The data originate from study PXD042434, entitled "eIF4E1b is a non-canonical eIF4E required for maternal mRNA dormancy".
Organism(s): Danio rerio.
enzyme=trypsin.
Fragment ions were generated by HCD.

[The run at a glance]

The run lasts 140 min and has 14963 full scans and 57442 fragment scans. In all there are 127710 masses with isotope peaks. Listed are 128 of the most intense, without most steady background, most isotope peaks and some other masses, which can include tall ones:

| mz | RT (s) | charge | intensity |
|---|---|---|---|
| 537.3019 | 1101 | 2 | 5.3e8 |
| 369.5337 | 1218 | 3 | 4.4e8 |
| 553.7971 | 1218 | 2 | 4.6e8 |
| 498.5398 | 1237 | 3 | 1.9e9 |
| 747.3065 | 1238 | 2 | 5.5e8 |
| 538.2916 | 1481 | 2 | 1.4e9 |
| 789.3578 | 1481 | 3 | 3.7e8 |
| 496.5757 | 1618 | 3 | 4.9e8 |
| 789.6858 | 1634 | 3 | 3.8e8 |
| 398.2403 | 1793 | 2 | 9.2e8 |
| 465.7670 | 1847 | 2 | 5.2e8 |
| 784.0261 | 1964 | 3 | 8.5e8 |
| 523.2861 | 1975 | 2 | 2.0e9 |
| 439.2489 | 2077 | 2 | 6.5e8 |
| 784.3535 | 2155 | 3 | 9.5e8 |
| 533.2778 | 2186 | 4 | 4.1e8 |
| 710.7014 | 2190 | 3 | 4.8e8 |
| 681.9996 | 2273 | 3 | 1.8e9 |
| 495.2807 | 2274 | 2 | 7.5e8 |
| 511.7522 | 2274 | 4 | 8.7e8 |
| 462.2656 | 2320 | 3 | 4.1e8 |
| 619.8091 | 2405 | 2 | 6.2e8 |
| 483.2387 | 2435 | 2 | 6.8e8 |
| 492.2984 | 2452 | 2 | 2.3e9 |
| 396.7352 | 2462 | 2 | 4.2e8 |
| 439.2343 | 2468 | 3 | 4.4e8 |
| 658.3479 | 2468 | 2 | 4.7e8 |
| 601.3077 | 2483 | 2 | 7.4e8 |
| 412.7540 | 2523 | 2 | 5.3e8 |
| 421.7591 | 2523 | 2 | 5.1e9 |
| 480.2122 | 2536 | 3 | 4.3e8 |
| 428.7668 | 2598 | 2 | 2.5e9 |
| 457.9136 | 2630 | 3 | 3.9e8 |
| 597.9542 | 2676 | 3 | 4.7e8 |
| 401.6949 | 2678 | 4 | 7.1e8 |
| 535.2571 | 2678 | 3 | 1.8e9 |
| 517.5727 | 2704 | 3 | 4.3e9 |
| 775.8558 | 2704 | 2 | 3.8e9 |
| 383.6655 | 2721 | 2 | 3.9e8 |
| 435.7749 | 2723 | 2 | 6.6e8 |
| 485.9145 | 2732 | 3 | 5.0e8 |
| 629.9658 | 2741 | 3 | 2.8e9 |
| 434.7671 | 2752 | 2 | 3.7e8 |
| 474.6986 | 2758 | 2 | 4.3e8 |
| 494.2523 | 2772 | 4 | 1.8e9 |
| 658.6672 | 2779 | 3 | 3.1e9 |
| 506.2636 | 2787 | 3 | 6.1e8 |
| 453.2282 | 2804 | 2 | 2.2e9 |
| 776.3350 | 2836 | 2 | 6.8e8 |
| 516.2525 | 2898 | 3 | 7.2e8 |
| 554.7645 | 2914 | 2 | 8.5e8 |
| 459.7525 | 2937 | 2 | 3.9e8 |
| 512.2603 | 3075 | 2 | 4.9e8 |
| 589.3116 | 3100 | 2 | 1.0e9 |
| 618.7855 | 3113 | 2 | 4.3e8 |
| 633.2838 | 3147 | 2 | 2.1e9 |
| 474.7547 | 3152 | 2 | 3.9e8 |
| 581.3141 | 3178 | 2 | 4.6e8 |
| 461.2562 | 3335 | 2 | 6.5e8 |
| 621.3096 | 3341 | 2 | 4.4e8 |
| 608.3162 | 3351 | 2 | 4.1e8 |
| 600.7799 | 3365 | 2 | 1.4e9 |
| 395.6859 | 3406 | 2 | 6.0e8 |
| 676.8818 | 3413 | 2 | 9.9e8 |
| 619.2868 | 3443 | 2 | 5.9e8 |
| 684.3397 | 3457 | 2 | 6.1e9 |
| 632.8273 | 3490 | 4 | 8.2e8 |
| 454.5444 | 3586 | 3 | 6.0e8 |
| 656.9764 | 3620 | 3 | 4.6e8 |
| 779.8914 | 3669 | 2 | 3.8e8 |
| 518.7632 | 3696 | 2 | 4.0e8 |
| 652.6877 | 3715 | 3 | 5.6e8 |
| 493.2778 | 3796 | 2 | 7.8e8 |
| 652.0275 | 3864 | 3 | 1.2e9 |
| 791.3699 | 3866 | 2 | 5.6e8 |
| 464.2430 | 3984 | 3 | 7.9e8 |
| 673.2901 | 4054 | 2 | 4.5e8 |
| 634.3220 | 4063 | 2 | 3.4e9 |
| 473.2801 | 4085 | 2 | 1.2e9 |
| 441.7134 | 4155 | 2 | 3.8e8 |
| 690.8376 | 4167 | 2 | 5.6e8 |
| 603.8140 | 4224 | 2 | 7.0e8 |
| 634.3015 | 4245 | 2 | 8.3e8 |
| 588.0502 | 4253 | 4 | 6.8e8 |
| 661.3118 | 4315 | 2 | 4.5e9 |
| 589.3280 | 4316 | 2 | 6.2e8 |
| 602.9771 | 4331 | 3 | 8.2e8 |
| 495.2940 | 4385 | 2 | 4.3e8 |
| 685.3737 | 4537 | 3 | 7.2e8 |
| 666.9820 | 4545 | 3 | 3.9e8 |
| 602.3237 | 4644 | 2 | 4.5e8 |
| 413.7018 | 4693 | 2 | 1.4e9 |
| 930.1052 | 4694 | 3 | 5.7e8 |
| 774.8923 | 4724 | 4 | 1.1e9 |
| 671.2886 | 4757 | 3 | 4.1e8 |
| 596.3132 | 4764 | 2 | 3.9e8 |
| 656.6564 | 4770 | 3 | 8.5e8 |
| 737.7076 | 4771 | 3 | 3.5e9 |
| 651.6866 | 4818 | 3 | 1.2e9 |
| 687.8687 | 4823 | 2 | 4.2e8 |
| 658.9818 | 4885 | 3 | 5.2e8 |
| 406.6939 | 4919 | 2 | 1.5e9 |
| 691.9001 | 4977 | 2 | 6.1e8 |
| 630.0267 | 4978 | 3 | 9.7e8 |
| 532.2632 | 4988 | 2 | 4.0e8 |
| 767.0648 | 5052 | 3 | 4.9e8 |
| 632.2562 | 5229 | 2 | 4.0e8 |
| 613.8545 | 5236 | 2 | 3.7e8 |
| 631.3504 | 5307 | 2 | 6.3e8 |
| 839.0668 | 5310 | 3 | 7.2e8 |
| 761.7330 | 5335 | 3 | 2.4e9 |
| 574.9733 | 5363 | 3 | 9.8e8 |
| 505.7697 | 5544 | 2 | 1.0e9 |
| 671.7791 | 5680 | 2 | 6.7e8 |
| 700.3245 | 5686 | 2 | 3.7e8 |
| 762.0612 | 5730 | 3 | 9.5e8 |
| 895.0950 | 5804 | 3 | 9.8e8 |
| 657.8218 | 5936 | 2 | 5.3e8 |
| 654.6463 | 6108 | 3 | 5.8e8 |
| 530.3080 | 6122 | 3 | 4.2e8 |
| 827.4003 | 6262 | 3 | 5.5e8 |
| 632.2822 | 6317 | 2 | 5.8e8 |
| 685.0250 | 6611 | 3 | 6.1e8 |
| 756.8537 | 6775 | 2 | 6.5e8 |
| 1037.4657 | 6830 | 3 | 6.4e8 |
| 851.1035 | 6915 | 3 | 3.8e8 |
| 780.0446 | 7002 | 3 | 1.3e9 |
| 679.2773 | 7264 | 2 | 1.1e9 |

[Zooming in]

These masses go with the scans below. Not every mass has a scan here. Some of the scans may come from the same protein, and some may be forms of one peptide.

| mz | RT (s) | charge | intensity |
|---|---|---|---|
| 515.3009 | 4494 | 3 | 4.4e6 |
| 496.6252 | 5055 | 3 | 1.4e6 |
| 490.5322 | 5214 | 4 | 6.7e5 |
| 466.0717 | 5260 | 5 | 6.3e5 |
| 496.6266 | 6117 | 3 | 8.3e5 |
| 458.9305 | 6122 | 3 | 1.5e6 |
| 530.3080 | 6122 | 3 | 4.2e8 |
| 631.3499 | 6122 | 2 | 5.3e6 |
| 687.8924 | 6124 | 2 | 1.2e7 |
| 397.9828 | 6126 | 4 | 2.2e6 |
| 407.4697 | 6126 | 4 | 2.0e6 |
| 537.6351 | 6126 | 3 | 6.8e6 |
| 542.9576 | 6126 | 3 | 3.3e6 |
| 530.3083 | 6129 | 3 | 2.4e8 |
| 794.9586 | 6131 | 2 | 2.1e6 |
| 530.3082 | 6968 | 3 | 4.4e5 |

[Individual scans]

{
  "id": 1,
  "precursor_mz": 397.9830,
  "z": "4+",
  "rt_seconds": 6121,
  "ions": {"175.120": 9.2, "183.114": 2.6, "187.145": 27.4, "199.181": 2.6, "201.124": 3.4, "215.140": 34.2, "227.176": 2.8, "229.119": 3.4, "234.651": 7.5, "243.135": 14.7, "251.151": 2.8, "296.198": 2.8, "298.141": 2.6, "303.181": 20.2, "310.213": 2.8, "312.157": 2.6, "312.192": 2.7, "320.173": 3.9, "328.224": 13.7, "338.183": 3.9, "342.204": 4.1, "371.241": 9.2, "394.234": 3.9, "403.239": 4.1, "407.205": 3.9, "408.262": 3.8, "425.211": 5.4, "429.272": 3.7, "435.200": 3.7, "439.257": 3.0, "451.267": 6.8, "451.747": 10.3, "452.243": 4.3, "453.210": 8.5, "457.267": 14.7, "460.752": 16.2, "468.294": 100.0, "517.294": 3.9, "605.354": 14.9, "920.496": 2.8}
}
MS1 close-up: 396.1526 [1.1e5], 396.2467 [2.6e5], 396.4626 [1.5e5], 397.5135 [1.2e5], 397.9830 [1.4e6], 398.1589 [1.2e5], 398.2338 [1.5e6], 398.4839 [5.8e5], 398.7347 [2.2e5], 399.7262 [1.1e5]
Peak assignments: 175.12: y1 +R, 371.24: y3 +PV, 468.29: y4 +P, 234.65: y4 2+, 605.35: y5 +H, 303.18: y5 2+, 403.24: y7 2+ +SL, 920.50: y8 +D, 460.75: y8 2+, 517.29: y9 2+ +L, 215.14: b2 +TL, 328.22: b3 +L, 457.27: b4 +E, 451.27: y4-NH3, 394.23: y7-H2O 2+, 451.75: y8-H2O 2+, 452.24: y8-NH3 2+, 310.21: b3-H2O, 439.26: b4-H2O, 187.15: a2, 429.27: a4, 183.11: int. SL-H2O, 199.18: int. LL-CO, 201.12: int. SL, 227.18: int. LL, 229.12: int. EV, 243.14: int. LE, 251.15: int. LH, 320.17: int. SLH-H2O, 338.18: int. SLH, 342.20: int. LEV, 453.21: int. DSLH
First choice: TLLEVLDSLHPPVR - 99%
Protein: Elongation factor 1-alpha (eef1a1l3, Q7ZWA1)

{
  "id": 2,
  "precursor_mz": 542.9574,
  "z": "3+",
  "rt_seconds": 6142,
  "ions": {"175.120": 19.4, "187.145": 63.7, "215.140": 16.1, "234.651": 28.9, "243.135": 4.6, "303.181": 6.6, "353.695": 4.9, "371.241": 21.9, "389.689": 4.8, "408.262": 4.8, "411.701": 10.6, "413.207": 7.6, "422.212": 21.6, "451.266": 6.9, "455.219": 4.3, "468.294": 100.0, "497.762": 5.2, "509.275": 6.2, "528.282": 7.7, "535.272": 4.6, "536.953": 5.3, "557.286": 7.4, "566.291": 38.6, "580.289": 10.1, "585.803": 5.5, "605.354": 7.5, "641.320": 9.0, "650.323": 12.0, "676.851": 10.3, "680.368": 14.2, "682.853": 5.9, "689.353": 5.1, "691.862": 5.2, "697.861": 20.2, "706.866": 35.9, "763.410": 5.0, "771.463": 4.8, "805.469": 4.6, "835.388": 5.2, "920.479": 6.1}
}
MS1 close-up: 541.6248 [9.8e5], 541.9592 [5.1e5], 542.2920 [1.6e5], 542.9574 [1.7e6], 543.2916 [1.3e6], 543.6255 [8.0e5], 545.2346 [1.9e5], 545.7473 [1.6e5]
Compared with scan 1, the neutral mass is about 37.95 Da heavier. The peaks in common include that scan's b2, y1, y3, y4, y4 2+, y5 and y5 2+.
Peak assignments: 175.12: y1 +R, 371.24: y3 +PV, 468.29: y4 +P, 234.65: y4 2+, 605.35: y5 +H, 303.18: y5 2+, 805.47: y7 +SL, 585.80: y10 2+ +VLD(ca), 650.32: y11 2+ +E, 706.87: y12 2+ +L, 763.41: y13 2+ +L, 509.28: y13 3+, 215.14: b2 +TL, 580.29: b10 2+, 451.27: y4-NH3, 641.32: y11-H2O 2+, 697.86: y12-H2O 2+, 187.15: a2, 536.95: precursor-H2O 3+, 243.14: int. LE
First choice: TLLEVLDSLHPPVR with a calcium ion in place of two protons (+37.947 Da); the site is not settled - 90%
Protein: Elongation factor 1-alpha (eef1a1l3, Q7ZWA1)

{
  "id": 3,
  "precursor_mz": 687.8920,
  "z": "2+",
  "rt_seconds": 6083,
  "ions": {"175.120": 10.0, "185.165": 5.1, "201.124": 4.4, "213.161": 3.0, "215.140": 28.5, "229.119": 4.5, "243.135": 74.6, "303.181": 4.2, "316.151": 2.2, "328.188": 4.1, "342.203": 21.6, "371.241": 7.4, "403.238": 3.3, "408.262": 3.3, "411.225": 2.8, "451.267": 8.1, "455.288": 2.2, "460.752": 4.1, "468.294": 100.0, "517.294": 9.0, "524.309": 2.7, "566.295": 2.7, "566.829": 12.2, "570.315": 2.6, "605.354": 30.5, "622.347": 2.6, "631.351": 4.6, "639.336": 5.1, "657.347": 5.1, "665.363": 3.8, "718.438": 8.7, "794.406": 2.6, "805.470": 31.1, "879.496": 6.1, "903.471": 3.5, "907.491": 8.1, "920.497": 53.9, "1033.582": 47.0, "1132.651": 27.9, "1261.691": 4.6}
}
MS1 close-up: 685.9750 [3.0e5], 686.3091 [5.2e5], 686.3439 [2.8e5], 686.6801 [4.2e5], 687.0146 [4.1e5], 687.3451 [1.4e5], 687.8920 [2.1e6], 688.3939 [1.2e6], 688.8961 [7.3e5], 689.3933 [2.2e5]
Against scan 1, the neutral mass is about 214.13 Da lighter. The two peak together, so the shorter may have broken off the longer in the ion source. The peaks in common include that scan's y1, y3, y4, y5, y7 2+, y8, y8 2+ and y9 2+. Shifted by that mass: scan 1's b4 to 243.14 (b2 here).
Peak assignments: 175.12: y1 +R, 371.24: y3 +PV, 468.29: y4 +P, 605.35: y5 +H, 718.44: y6 +L, 805.47: y7 +S, 403.24: y7 2+, 920.50: y8 +D, 460.75: y8 2+, 1033.58: y9 +L, 517.29: y9 2+, 1132.65: y10 +V, 566.83: y10 2+, 1261.69: y11 +E, 631.35: y11 2+, 243.14: b2 +LE, 342.20: b3 +V, 455.29: b4 +L, 570.32: b5 +D, 657.35: b6 +S, 907.49: b8 +LH, 451.27: y4-NH3, 903.47: y8-NH3, 622.35: y11-H2O 2+, 639.34: b6-H2O, 215.14: a2, 879.50: a8, 185.17: int. VL-CO, 201.12: int. SL, 213.16: int. VL, 229.12: int. EV, 316.15: int. LDS, 328.19: int. VLD
First choice: LEVLDSLHPPVR - 99%
Protein: Elongation factor 1-alpha (eef1a1l3, Q7ZWA1)

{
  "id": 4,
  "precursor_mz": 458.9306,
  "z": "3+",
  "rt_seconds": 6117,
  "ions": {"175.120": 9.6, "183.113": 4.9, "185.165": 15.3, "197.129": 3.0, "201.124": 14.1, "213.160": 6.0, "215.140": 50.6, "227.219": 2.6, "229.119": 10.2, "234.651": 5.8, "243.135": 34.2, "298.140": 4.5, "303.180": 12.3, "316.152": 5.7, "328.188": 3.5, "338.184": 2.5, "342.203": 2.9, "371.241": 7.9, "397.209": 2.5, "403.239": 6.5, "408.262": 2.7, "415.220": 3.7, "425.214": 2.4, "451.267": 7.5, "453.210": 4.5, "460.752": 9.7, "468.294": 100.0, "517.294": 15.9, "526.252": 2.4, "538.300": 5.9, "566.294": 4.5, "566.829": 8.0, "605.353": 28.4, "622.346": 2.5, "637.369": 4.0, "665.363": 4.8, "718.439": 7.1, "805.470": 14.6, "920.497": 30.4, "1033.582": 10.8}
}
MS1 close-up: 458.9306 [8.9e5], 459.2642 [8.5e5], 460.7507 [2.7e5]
Same neutral mass as scan 3, at another charge. Shared peaks include scan 3's y6, y7, y7 2+, y8, y8 2+, y9, y9 2+ and y10 2+.
Peak assignments: 175.12: y1 +R, 371.24: y3 +PV, 468.29: y4 +P, 234.65: y4 2+, 605.35: y5 +H, 303.18: y5 2+, 718.44: y6 +L, 805.47: y7 +S, 403.24: y7 2+, 920.50: y8 +D, 460.75: y8 2+, 1033.58: y9 +L, 517.29: y9 2+, 566.83: y10 2+ +V, 243.14: b2 +LE, 342.20: b3 +V, 451.27: y4-NH3, 622.35: y11-H2O 2+, 215.14: a2, 183.11: int. SL-H2O, 185.17: int. VL-CO, 197.13: int. PV, 201.12: int. SL, 213.16: int. VL, 229.12: int. EV, 298.14: int. LDS-H2O, 316.15: int. LDS, 328.19: int. VLD, 338.18: int. SLH, 415.22: int. VLDS, 453.21: int. DSLH
First choice: LEVLDSLHPPVR - 99%
Protein: Elongation factor 1-alpha (eef1a1l3, Q7ZWA1)

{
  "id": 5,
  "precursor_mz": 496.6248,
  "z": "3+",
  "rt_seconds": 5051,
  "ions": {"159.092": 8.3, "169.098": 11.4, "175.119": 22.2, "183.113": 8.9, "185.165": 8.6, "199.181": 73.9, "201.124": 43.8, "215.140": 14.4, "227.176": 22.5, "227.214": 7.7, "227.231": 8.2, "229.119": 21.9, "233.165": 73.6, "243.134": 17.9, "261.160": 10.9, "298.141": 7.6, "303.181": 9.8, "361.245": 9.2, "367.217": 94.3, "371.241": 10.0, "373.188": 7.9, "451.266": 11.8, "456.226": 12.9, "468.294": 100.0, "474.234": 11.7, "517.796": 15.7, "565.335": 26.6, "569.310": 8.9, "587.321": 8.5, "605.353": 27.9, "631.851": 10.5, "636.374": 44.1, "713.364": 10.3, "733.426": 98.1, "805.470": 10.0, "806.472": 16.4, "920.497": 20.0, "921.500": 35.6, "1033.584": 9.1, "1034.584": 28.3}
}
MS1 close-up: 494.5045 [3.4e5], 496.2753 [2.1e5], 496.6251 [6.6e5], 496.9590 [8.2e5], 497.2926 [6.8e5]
Compared with scan 1, the neutral mass is about 101.05 Da lighter. The peaks in common include that scan's y1, y3, y4, y5, y5 2+ and y8. Moved by the same mass: that scan's b3 to 227.18 (b2 here).
Peak assignments: 175.12: y1 +R, 371.24: y3 +PV, 468.29: y4 +P, 605.35: y5 +H, 303.18: y5 2+, 805.47: y7 +SL, 920.50: y8 +D, 1033.58: y9 +L, 227.18: b2 +LL, 451.27: y4-NH3, 199.18: a2
First choice: LLEVLDSLHPPVR - 99%
Protein: Elongation factor 1-alpha (eef1a1l3, Q7ZWA1)

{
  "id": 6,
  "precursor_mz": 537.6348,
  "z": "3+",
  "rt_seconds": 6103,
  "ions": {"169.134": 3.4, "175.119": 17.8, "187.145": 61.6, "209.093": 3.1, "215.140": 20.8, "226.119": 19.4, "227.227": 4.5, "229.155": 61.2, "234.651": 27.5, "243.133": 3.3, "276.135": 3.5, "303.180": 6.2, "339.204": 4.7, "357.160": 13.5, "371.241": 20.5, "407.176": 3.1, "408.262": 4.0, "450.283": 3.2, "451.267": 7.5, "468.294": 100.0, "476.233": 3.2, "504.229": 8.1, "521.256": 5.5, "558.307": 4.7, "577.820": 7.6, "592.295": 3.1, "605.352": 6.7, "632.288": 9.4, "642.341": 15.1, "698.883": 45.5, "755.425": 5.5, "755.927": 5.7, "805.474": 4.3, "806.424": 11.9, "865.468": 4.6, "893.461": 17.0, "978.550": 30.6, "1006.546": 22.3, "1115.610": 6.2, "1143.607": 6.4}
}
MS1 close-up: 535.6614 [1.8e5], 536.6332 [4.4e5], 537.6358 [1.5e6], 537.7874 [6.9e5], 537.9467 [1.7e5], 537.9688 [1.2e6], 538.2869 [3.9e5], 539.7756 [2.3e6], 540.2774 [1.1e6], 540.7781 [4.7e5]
Compared with scan 1, the neutral mass is about 21.98 Da heavier. Shared peaks include scan 1's b2, y1, y3, y4, y4 2+, y5 and y5 2+.
Peak assignments: 175.12: y1 +R, 371.24: y3 +PV, 468.29: y4 +P, 234.65: y4 2+, 605.35: y5 +H, 303.18: y5 2+, 805.47: y7 +SL, 577.82: y10 2+ +VLD(na), 642.34: y11 2+ +E, 698.88: y12 2+ +L, 755.43: y13 2+ +L, 215.14: b2 +TL, 806.42: b7, 893.46: b8 +S, 1006.55: b9 +L, 1143.61: b10 +H, 450.28: y4-H2O, 451.27: y4-NH3, 187.15: a2, 865.47: a8, 978.55: a9, 1115.61: a10, 243.13: int. LE, 755.93: y13 2+ isotope
First choice: TLLEVLDSLHPPVR, carrying a sodium ion in place of a proton (+21.982 Da) at an undetermined site - 90%
Protein: Elongation factor 1-alpha (eef1a1l3, Q7ZWA1)

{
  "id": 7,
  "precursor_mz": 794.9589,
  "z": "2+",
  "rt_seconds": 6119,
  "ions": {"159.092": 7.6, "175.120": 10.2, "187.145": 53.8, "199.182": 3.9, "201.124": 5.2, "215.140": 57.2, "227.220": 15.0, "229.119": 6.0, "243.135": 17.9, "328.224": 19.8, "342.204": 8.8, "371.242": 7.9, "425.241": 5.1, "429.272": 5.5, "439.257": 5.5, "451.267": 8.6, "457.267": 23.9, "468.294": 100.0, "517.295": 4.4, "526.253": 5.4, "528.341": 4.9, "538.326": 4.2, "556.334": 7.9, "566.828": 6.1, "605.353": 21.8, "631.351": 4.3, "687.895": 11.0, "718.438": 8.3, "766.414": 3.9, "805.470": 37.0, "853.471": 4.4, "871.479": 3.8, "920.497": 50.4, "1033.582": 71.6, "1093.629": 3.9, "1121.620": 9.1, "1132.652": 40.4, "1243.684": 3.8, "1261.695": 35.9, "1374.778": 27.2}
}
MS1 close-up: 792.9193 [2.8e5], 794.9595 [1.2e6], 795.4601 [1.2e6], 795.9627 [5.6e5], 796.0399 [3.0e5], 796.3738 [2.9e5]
Same neutral mass as scan 1, at another charge and at about the same time. Recurring here: scan 1's b3, b4, y1, y3, y4, y5, y8 and y9 2+.
Peak assignments: 175.12: y1 +R, 371.24: y3 +PV, 468.29: y4 +P, 605.35: y5 +H, 718.44: y6 +L, 805.47: y7 +S, 920.50: y8 +D, 1033.58: y9 +L, 517.30: y9 2+, 1132.65: y10 +V, 566.83: y10 2+, 1261.70: y11 +E, 631.35: y11 2+, 1374.78: y12 +L, 687.90: y12 2+, 215.14: b2 +TL, 328.22: b3 +L, 457.27: b4 +E, 556.33: b5 +V, 871.48: b8 +LDS, 1121.62: b10 +LH, 451.27: y4-NH3, 1243.68: y11-H2O, 439.26: b4-H2O, 538.33: b5-H2O, 853.47: b8-H2O, 187.15: a2, 429.27: a4, 528.34: a5, 1093.63: a10, 201.12: int. SL, 229.12: int. EV, 243.14: int. LE, 342.20: int. LEV
First choice: TLLEVLDSLHPPVR - 99%
Protein: Elongation factor 1-alpha (eef1a1l3, Q7ZWA1)

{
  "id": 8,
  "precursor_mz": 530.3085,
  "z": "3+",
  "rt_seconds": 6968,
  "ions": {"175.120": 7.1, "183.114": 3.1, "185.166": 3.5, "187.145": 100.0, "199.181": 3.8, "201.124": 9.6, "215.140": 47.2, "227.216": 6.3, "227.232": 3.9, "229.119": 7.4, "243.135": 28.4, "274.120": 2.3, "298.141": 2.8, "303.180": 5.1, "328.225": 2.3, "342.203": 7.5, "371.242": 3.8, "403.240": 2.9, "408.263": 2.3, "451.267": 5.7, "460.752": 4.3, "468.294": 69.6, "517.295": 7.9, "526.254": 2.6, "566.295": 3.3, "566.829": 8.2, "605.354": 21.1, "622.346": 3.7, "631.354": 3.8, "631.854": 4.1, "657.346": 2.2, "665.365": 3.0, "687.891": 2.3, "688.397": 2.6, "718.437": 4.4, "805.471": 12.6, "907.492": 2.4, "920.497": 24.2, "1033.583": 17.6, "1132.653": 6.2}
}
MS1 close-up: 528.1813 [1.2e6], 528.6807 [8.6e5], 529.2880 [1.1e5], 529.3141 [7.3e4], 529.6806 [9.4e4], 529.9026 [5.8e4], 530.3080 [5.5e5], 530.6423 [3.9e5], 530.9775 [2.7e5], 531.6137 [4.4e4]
The same neutral mass as scan 7, in a different charge state, but 14 min later. Recurring here: scan 7's y7, y8, y9, y9 2+, y10, y10 2+, y11 2+ and y12 2+.
Peak assignments: 175.12: y1 +R, 371.24: y3 +PV, 468.29: y4 +P, 605.35: y5 +H, 303.18: y5 2+, 718.44: y6 +L, 805.47: y7 +S, 403.24: y7 2+, 920.50: y8 +D, 460.75: y8 2+, 1033.58: y9 +L, 517.30: y9 2+, 1132.65: y10 +V, 566.83: y10 2+, 631.35: y11 2+ +E, 687.89: y12 2+ +L, 215.14: b2 +TL, 328.23: b3 +L, 451.27: y4-NH3, 622.35: y11-H2O 2+, 187.15: a2, 183.11: int. SL-H2O, 201.12: int. SL, 229.12: int. EV, 243.14: int. LE, 342.20: int. LEV, 631.85: y11 2+ isotope, 688.40: y12 2+ isotope
First choice: TLLEVLDSLHPPVR - 99%
Protein: Elongation factor 1-alpha (eef1a1l3, Q7ZWA1)

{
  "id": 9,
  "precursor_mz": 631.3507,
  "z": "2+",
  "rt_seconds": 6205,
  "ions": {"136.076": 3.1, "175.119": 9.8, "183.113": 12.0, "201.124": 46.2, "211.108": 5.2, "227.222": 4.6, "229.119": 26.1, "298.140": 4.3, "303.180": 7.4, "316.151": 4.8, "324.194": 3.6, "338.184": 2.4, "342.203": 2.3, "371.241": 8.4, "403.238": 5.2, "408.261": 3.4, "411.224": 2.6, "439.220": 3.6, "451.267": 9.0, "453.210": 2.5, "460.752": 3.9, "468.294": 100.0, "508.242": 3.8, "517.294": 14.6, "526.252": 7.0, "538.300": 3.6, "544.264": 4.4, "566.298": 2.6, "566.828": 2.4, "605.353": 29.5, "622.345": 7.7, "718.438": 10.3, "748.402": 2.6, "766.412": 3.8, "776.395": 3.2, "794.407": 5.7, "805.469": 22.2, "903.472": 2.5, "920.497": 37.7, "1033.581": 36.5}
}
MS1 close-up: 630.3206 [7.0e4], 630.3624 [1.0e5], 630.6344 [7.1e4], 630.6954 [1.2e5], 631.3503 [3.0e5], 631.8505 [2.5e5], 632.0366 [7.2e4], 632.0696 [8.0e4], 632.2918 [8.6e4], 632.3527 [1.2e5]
Relative to scan 3, the neutral mass is about 113.08 Da lighter. Recurring here: that scan's y6, y7, y7 2+, y8, y8 2+, y9, y9 2+ and y10 2+. Shifted by that mass: that scan's b3 to 229.12 (b2 here), b4 to 342.20 (b3 here), b6 to 544.26 (b5 here), b8 to 794.41 (b7 here).
Peak assignments: 175.12: y1 +R, 371.24: y3 +PV, 468.29: y4 +P, 605.35: y5 +H, 303.18: y5 2+, 718.44: y6 +L, 805.47: y7 +S, 403.24: y7 2+, 920.50: y8 +D, 460.75: y8 2+, 1033.58: y9 +L, 517.29: y9 2+, 566.83: y10 2+ +V, 229.12: b2 +EV, 342.20: b3 +L, 544.26: b5 +DS, 794.41: b7 +LH, 451.27: y4-NH3, 903.47: y8-NH3, 211.11: b2-H2O, 324.19: b3-H2O, 439.22: b4-H2O, 526.25: b5-H2O, 776.40: b7-H2O, 201.12: a2, 766.41: a7, 622.35: precursor-H2O 2+, 298.14: int. LDS-H2O, 316.15: int. LDS, 338.18: int. SLH, 453.21: int. DSLH
First choice: EVLDSLHPPVR - 99%
Protein: Elongation factor 1-alpha (eef1a1l3, Q7ZWA1)

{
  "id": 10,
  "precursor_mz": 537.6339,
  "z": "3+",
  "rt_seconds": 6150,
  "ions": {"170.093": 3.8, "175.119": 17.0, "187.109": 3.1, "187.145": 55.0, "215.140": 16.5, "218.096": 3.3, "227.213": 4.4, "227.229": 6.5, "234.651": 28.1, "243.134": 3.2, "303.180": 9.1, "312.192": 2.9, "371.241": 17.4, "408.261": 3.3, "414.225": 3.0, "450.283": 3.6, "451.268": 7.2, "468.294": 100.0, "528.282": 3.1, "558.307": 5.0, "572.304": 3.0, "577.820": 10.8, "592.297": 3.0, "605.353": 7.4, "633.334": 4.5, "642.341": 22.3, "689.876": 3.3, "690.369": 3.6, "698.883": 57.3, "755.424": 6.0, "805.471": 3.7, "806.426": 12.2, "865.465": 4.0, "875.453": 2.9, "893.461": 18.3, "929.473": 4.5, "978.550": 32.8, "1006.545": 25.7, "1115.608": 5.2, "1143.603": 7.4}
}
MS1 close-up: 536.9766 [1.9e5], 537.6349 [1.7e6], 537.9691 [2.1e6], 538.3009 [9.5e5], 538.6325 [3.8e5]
Same precursor as scan 6. Recurring here: scan 6's y4 2+, y5, y5 2+, y7, y10 2+, y11 2+, y12 2+ and y13 2+.
Peak assignments: 175.12: y1 +R, 371.24: y3 +PV, 468.29: y4 +P, 234.65: y4 2+, 605.35: y5 +H, 303.18: y5 2+, 805.47: y7 +SL, 528.28: y9 2+ +LD(na), 577.82: y10 2+ +V, 642.34: y11 2+ +E, 698.88: y12 2+ +L, 755.42: y13 2+ +L, 215.14: b2 +TL, 806.43: b7, 893.46: b8 +S, 1006.55: b9 +L, 1143.60: b10 +H, 572.30: b10 2+, 450.28: y4-H2O, 451.27: y4-NH3, 633.33: y11-H2O 2+, 689.88: y12-H2O 2+, 690.37: y12-NH3 2+, 875.45: b8-H2O, 187.15: a2, 865.47: a8, 978.55: a9, 1115.61: a10, 243.13: int. LE
First choice: TLLEVLDSLHPPVR, carrying a sodium ion in place of a proton (+21.982 Da) at an undetermined site - 90%
Protein: Elongation factor 1-alpha (eef1a1l3, Q7ZWA1)

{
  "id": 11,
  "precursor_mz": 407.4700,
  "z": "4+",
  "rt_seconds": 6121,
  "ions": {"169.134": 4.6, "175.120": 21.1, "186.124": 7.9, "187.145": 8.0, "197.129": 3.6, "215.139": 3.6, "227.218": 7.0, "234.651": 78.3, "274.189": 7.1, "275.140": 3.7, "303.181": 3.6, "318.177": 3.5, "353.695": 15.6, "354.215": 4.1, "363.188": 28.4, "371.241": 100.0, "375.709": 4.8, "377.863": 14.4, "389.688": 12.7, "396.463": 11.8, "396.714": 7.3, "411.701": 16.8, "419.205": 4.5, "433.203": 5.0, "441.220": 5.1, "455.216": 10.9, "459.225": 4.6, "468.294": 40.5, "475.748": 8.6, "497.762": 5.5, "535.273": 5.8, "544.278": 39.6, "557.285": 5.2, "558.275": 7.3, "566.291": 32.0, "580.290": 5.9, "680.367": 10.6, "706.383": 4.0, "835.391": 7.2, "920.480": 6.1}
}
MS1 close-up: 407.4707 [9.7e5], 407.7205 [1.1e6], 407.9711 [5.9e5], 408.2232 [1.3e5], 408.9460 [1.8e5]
The same neutral mass as scan 2, in a different charge state and at about the same time. A modification may sit on another residue here, which would move the fragments between the two sites. The peaks in common include that scan's b2, b10 2+, y1, y3, y4, y4 2+ and y5 2+.
Peak assignments: 175.12: y1 +R, 274.19: y2 +V, 371.24: y3 +P, 186.12: y3 2+, 468.29: y4 +P, 234.65: y4 2+, 303.18: y5 2+ +H, 215.14: b2 +TL, 580.29: b10 2+, 354.22: y3-NH3, 197.13: b2-H2O, 187.15: a2
First choice: TLLEVLDSLHPPVR + a calcium ion in place of two protons (+37.947 Da) (site open) - 90%
Protein: Elongation factor 1-alpha (eef1a1l3, Q7ZWA1)

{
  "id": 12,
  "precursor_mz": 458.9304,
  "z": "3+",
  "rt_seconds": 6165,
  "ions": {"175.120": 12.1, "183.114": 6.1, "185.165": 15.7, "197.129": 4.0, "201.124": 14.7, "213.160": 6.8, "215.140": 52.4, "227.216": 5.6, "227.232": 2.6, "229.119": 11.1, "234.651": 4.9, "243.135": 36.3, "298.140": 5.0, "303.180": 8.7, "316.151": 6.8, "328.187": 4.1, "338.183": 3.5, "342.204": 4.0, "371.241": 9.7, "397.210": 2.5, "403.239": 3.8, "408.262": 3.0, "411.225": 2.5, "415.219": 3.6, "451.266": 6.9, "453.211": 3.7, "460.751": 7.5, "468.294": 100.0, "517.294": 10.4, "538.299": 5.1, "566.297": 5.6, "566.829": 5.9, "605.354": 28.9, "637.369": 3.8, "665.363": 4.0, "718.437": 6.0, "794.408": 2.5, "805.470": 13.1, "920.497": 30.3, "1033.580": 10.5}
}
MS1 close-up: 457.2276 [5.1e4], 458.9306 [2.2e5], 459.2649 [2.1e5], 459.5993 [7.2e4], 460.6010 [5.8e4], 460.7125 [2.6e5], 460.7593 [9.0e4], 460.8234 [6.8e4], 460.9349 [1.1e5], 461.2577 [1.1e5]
Same neutral mass as scan 3, at another charge. Recurring here: that scan's y6, y7, y7 2+, y8, y8 2+, y9, y9 2+ and y10 2+.
Peak assignments: 175.12: y1 +R, 371.24: y3 +PV, 468.29: y4 +P, 234.65: y4 2+, 605.35: y5 +H, 303.18: y5 2+, 718.44: y6 +L, 805.47: y7 +S, 403.24: y7 2+, 920.50: y8 +D, 460.75: y8 2+, 1033.58: y9 +L, 517.29: y9 2+, 566.83: y10 2+ +V, 243.14: b2 +LE, 342.20: b3 +V, 451.27: y4-NH3, 215.14: a2, 183.11: int. SL-H2O, 185.17: int. VL-CO, 197.13: int. PV, 201.12: int. SL, 213.16: int. VL, 229.12: int. EV, 298.14: int. LDS-H2O, 316.15: int. LDS, 328.19: int. VLD, 338.18: int. SLH, 415.22: int. VLDS, 453.21: int. DSLH
First choice: LEVLDSLHPPVR - 99%
Protein: Elongation factor 1-alpha (eef1a1l3, Q7ZWA1)

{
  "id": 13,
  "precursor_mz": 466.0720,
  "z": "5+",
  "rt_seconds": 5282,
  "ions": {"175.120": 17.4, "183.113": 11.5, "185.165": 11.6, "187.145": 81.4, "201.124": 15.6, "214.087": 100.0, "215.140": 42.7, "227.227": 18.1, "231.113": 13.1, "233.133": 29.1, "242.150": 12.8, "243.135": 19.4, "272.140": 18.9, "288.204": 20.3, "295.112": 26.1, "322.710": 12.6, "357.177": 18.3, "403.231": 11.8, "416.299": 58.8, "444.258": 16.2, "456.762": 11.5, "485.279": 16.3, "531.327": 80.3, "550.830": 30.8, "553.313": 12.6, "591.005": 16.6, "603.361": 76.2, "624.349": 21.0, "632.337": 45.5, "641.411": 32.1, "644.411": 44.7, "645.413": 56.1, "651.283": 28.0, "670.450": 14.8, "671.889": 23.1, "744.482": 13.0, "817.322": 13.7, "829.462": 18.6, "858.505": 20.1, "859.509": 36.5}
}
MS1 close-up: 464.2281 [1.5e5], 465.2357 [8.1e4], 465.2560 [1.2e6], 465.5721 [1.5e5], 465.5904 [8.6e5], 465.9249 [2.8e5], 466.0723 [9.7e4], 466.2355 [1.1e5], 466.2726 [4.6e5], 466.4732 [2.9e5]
Compared with scan 8, the neutral mass is about 737.42 Da heavier. Shared peaks include scan 8's b2 and y1. Moved by the same mass, divided by the ion's charge: scan 8's y5 2+ to 671.89 (y12 2+ here), y8 2+ to 829.46 (y15 2+ here).
Peak assignments: 175.12: y1 +R, 288.20: y2 +L, 641.41: y6, 603.36: y11 2+, 671.89: y12 2+ +H, 829.46: y15 2+ +DSL, 553.31: y15 3+, 591.01: y16 3+ +L, 215.14: b2 +TL, 187.15: a2
First choice: TLLEVLDSLHPPVRN(deam)AGKPLR - 85%
Protein: Elongation factor 1-alpha (eef1a1l3, Q7ZWA1)

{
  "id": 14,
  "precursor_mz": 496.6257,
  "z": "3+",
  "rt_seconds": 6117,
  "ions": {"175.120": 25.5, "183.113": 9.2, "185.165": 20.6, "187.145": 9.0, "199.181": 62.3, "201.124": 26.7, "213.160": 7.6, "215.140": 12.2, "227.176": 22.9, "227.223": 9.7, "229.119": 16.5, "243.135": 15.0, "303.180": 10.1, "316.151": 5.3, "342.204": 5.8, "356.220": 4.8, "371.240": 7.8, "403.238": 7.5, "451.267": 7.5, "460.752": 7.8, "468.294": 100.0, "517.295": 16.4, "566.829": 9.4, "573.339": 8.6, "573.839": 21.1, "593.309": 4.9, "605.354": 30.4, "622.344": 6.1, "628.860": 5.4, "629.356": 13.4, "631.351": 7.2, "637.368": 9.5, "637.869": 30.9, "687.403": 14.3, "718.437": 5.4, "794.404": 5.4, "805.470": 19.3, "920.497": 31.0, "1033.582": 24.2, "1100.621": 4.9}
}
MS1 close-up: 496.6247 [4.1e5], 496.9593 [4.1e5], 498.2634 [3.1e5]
Same precursor as scan 5, but 18 min later. Shared peaks include that scan's y1, y3, y4, y5, y5 2+, y7, y8 and y9.
Peak assignments: 175.12: y1 +R, 371.24: y3 +PV, 468.29: y4 +P, 605.35: y5 +H, 303.18: y5 2+, 718.44: y6 +L, 805.47: y7 +S, 403.24: y7 2+, 920.50: y8 +D, 460.75: y8 2+, 1033.58: y9 +L, 517.30: y9 2+, 566.83: y10 2+ +V, 631.35: y11 2+ +E, 227.18: b2 +LL, 356.22: b3 +E, 451.27: y4-NH3, 622.34: y11-H2O 2+, 199.18: a2, 183.11: int. SL-H2O, 185.17: int. VL-CO, 201.12: int. SL, 213.16: int. VL, 215.14: int. LE-CO, 229.12: int. EV, 243.14: int. LE, 316.15: int. LDS, 342.20: int. LEV
First choice: LLEVLDSLHPPVR - 99%
Protein: Elongation factor 1-alpha (eef1a1l3, Q7ZWA1)

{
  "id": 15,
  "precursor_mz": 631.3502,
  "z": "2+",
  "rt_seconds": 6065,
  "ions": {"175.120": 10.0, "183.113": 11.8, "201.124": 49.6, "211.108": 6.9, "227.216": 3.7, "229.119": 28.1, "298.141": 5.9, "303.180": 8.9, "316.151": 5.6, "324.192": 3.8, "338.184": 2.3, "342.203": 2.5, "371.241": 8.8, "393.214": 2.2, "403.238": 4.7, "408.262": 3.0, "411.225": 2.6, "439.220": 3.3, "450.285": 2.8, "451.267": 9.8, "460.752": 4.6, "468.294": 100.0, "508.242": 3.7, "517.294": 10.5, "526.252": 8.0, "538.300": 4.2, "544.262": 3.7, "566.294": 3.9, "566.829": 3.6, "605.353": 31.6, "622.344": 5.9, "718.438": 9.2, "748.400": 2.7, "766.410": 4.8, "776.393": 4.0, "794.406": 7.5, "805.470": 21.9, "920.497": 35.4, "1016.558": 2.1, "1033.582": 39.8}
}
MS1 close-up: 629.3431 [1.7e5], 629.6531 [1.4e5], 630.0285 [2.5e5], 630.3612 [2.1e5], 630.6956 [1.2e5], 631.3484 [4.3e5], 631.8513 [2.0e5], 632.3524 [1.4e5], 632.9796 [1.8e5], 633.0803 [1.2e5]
Same precursor as scan 9, but 2 min earlier. Recurring here: that scan's y6, y7, y7 2+, y8, y8 2+, y9, y9 2+ and y10 2+.
Peak assignments: 175.12: y1 +R, 371.24: y3 +PV, 468.29: y4 +P, 605.35: y5 +H, 303.18: y5 2+, 718.44: y6 +L, 805.47: y7 +S, 403.24: y7 2+, 920.50: y8 +D, 460.75: y8 2+, 1033.58: y9 +L, 517.29: y9 2+, 566.83: y10 2+ +V, 229.12: b2 +EV, 342.20: b3 +L, 544.26: b5 +DS, 794.41: b7 +LH, 450.29: y4-H2O, 451.27: y4-NH3, 1016.56: y9-NH3, 211.11: b2-H2O, 324.19: b3-H2O, 439.22: b4-H2O, 526.25: b5-H2O, 776.39: b7-H2O, 201.12: a2, 766.41: a7, 622.34: precursor-H2O 2+, 298.14: int. LDS-H2O, 316.15: int. LDS, 338.18: int. SLH
First choice: EVLDSLHPPVR - 99%
Protein: Elongation factor 1-alpha (eef1a1l3, Q7ZWA1)

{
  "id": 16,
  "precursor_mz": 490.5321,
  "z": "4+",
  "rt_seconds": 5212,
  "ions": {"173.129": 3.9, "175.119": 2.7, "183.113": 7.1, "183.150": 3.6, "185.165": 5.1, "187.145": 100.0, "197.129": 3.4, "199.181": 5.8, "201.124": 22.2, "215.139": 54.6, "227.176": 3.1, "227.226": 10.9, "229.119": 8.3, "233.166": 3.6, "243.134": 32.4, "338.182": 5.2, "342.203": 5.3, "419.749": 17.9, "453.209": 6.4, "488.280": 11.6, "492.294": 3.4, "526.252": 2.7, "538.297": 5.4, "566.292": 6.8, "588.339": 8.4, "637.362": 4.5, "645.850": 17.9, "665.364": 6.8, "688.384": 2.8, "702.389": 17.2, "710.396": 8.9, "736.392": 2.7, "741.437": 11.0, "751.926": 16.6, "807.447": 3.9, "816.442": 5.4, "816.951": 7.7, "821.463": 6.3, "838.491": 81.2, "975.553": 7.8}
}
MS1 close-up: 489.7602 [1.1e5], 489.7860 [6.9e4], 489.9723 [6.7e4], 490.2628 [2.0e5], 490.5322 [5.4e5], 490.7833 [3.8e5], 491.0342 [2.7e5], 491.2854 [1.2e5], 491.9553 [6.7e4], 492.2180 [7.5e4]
Against scan 8, this peptide measures about 370.20 Da heavier. The peaks in common include that scan's b2. Moved by the same mass, divided by the ion's charge: that scan's y3 to 741.44 (y7 here), y4 to 838.49 (y8 here), y5 to 975.55 (y9 here), y5 2+ to 488.28 (y9 2+ here), y7 2+ to 588.34 (y11 2+ here).
Peak assignments: 741.44: y7, 838.49: y8 +P, 419.75: y8 2+, 975.55: y9 +H, 488.28: y9 2+, 588.34: y11 2+ +SL, 645.85: y12 2+ +D, 702.39: y13 2+ +L, 751.93: y14 2+ +V, 816.44: y15 2+ +E, 215.14: b2 +TL, 821.46: y8-NH3, 807.45: y15-H2O 2+, 197.13: b2-H2O, 187.15: a2, 173.13: int. SL-CO, 183.11: int. SL-H2O, 199.18: int. LL-CO, 201.12: int. SL, 227.18: int. LL, 229.12: int. EV, 243.13: int. LE, 338.18: int. SLH, 342.20: int. LEV, 453.21: int. DSLH, 816.95: y15 2+ isotope
First choice: TLLEVLDSLHPPVRNAGK - 99%
Protein: Elongation factor 1-alpha (eef1a1l3, Q7ZWA1)

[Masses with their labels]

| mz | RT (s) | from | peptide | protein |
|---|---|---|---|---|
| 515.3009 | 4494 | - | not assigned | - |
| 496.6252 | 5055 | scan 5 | LLEVLDSLHPPVR | eef1a1l3 |
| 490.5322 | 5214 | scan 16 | TLLEVLDSLHPPVRNAGK | eef1a1l3 |
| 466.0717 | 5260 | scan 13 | TLLEVLDSLHPPVRN(deam)AGKPLR | eef1a1l3 |
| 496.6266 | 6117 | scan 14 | LLEVLDSLHPPVR | eef1a1l3 |
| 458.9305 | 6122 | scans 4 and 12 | LEVLDSLHPPVR | eef1a1l3 |
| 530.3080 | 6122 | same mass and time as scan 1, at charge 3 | TLLEVLDSLHPPVR | eef1a1l3 |
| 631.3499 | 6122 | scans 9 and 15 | EVLDSLHPPVR | eef1a1l3 |
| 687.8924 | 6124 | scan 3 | LEVLDSLHPPVR | eef1a1l3 |
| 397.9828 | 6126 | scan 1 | TLLEVLDSLHPPVR | eef1a1l3 |
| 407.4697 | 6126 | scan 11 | TLLEVLDSLHPPVR, carrying a calcium ion in place of two protons (+37.947 Da) at an undetermined site | eef1a1l3 |
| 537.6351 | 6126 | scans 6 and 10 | TLLEVLDSLHPPVR + a sodium ion in place of a proton (+21.982 Da) (site open) | eef1a1l3 |
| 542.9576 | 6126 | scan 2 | TLLEVLDSLHPPVR, carrying a calcium ion in place of two protons (+37.947 Da) at an undetermined site | eef1a1l3 |
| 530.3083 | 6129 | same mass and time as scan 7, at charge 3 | TLLEVLDSLHPPVR | eef1a1l3 |
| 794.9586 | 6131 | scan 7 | TLLEVLDSLHPPVR | eef1a1l3 |
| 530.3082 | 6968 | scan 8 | TLLEVLDSLHPPVR | eef1a1l3 |

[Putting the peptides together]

- Scans 1, 2, 3, 4, 5, 6, 7, 8, 9, 10, 11, 12, 13, 14, 15 and 16: 6 peptides of Elongation factor 1-alpha (eef1a1l3, Q7ZWA1). These scans cover residues 252-272 of its 483 residues.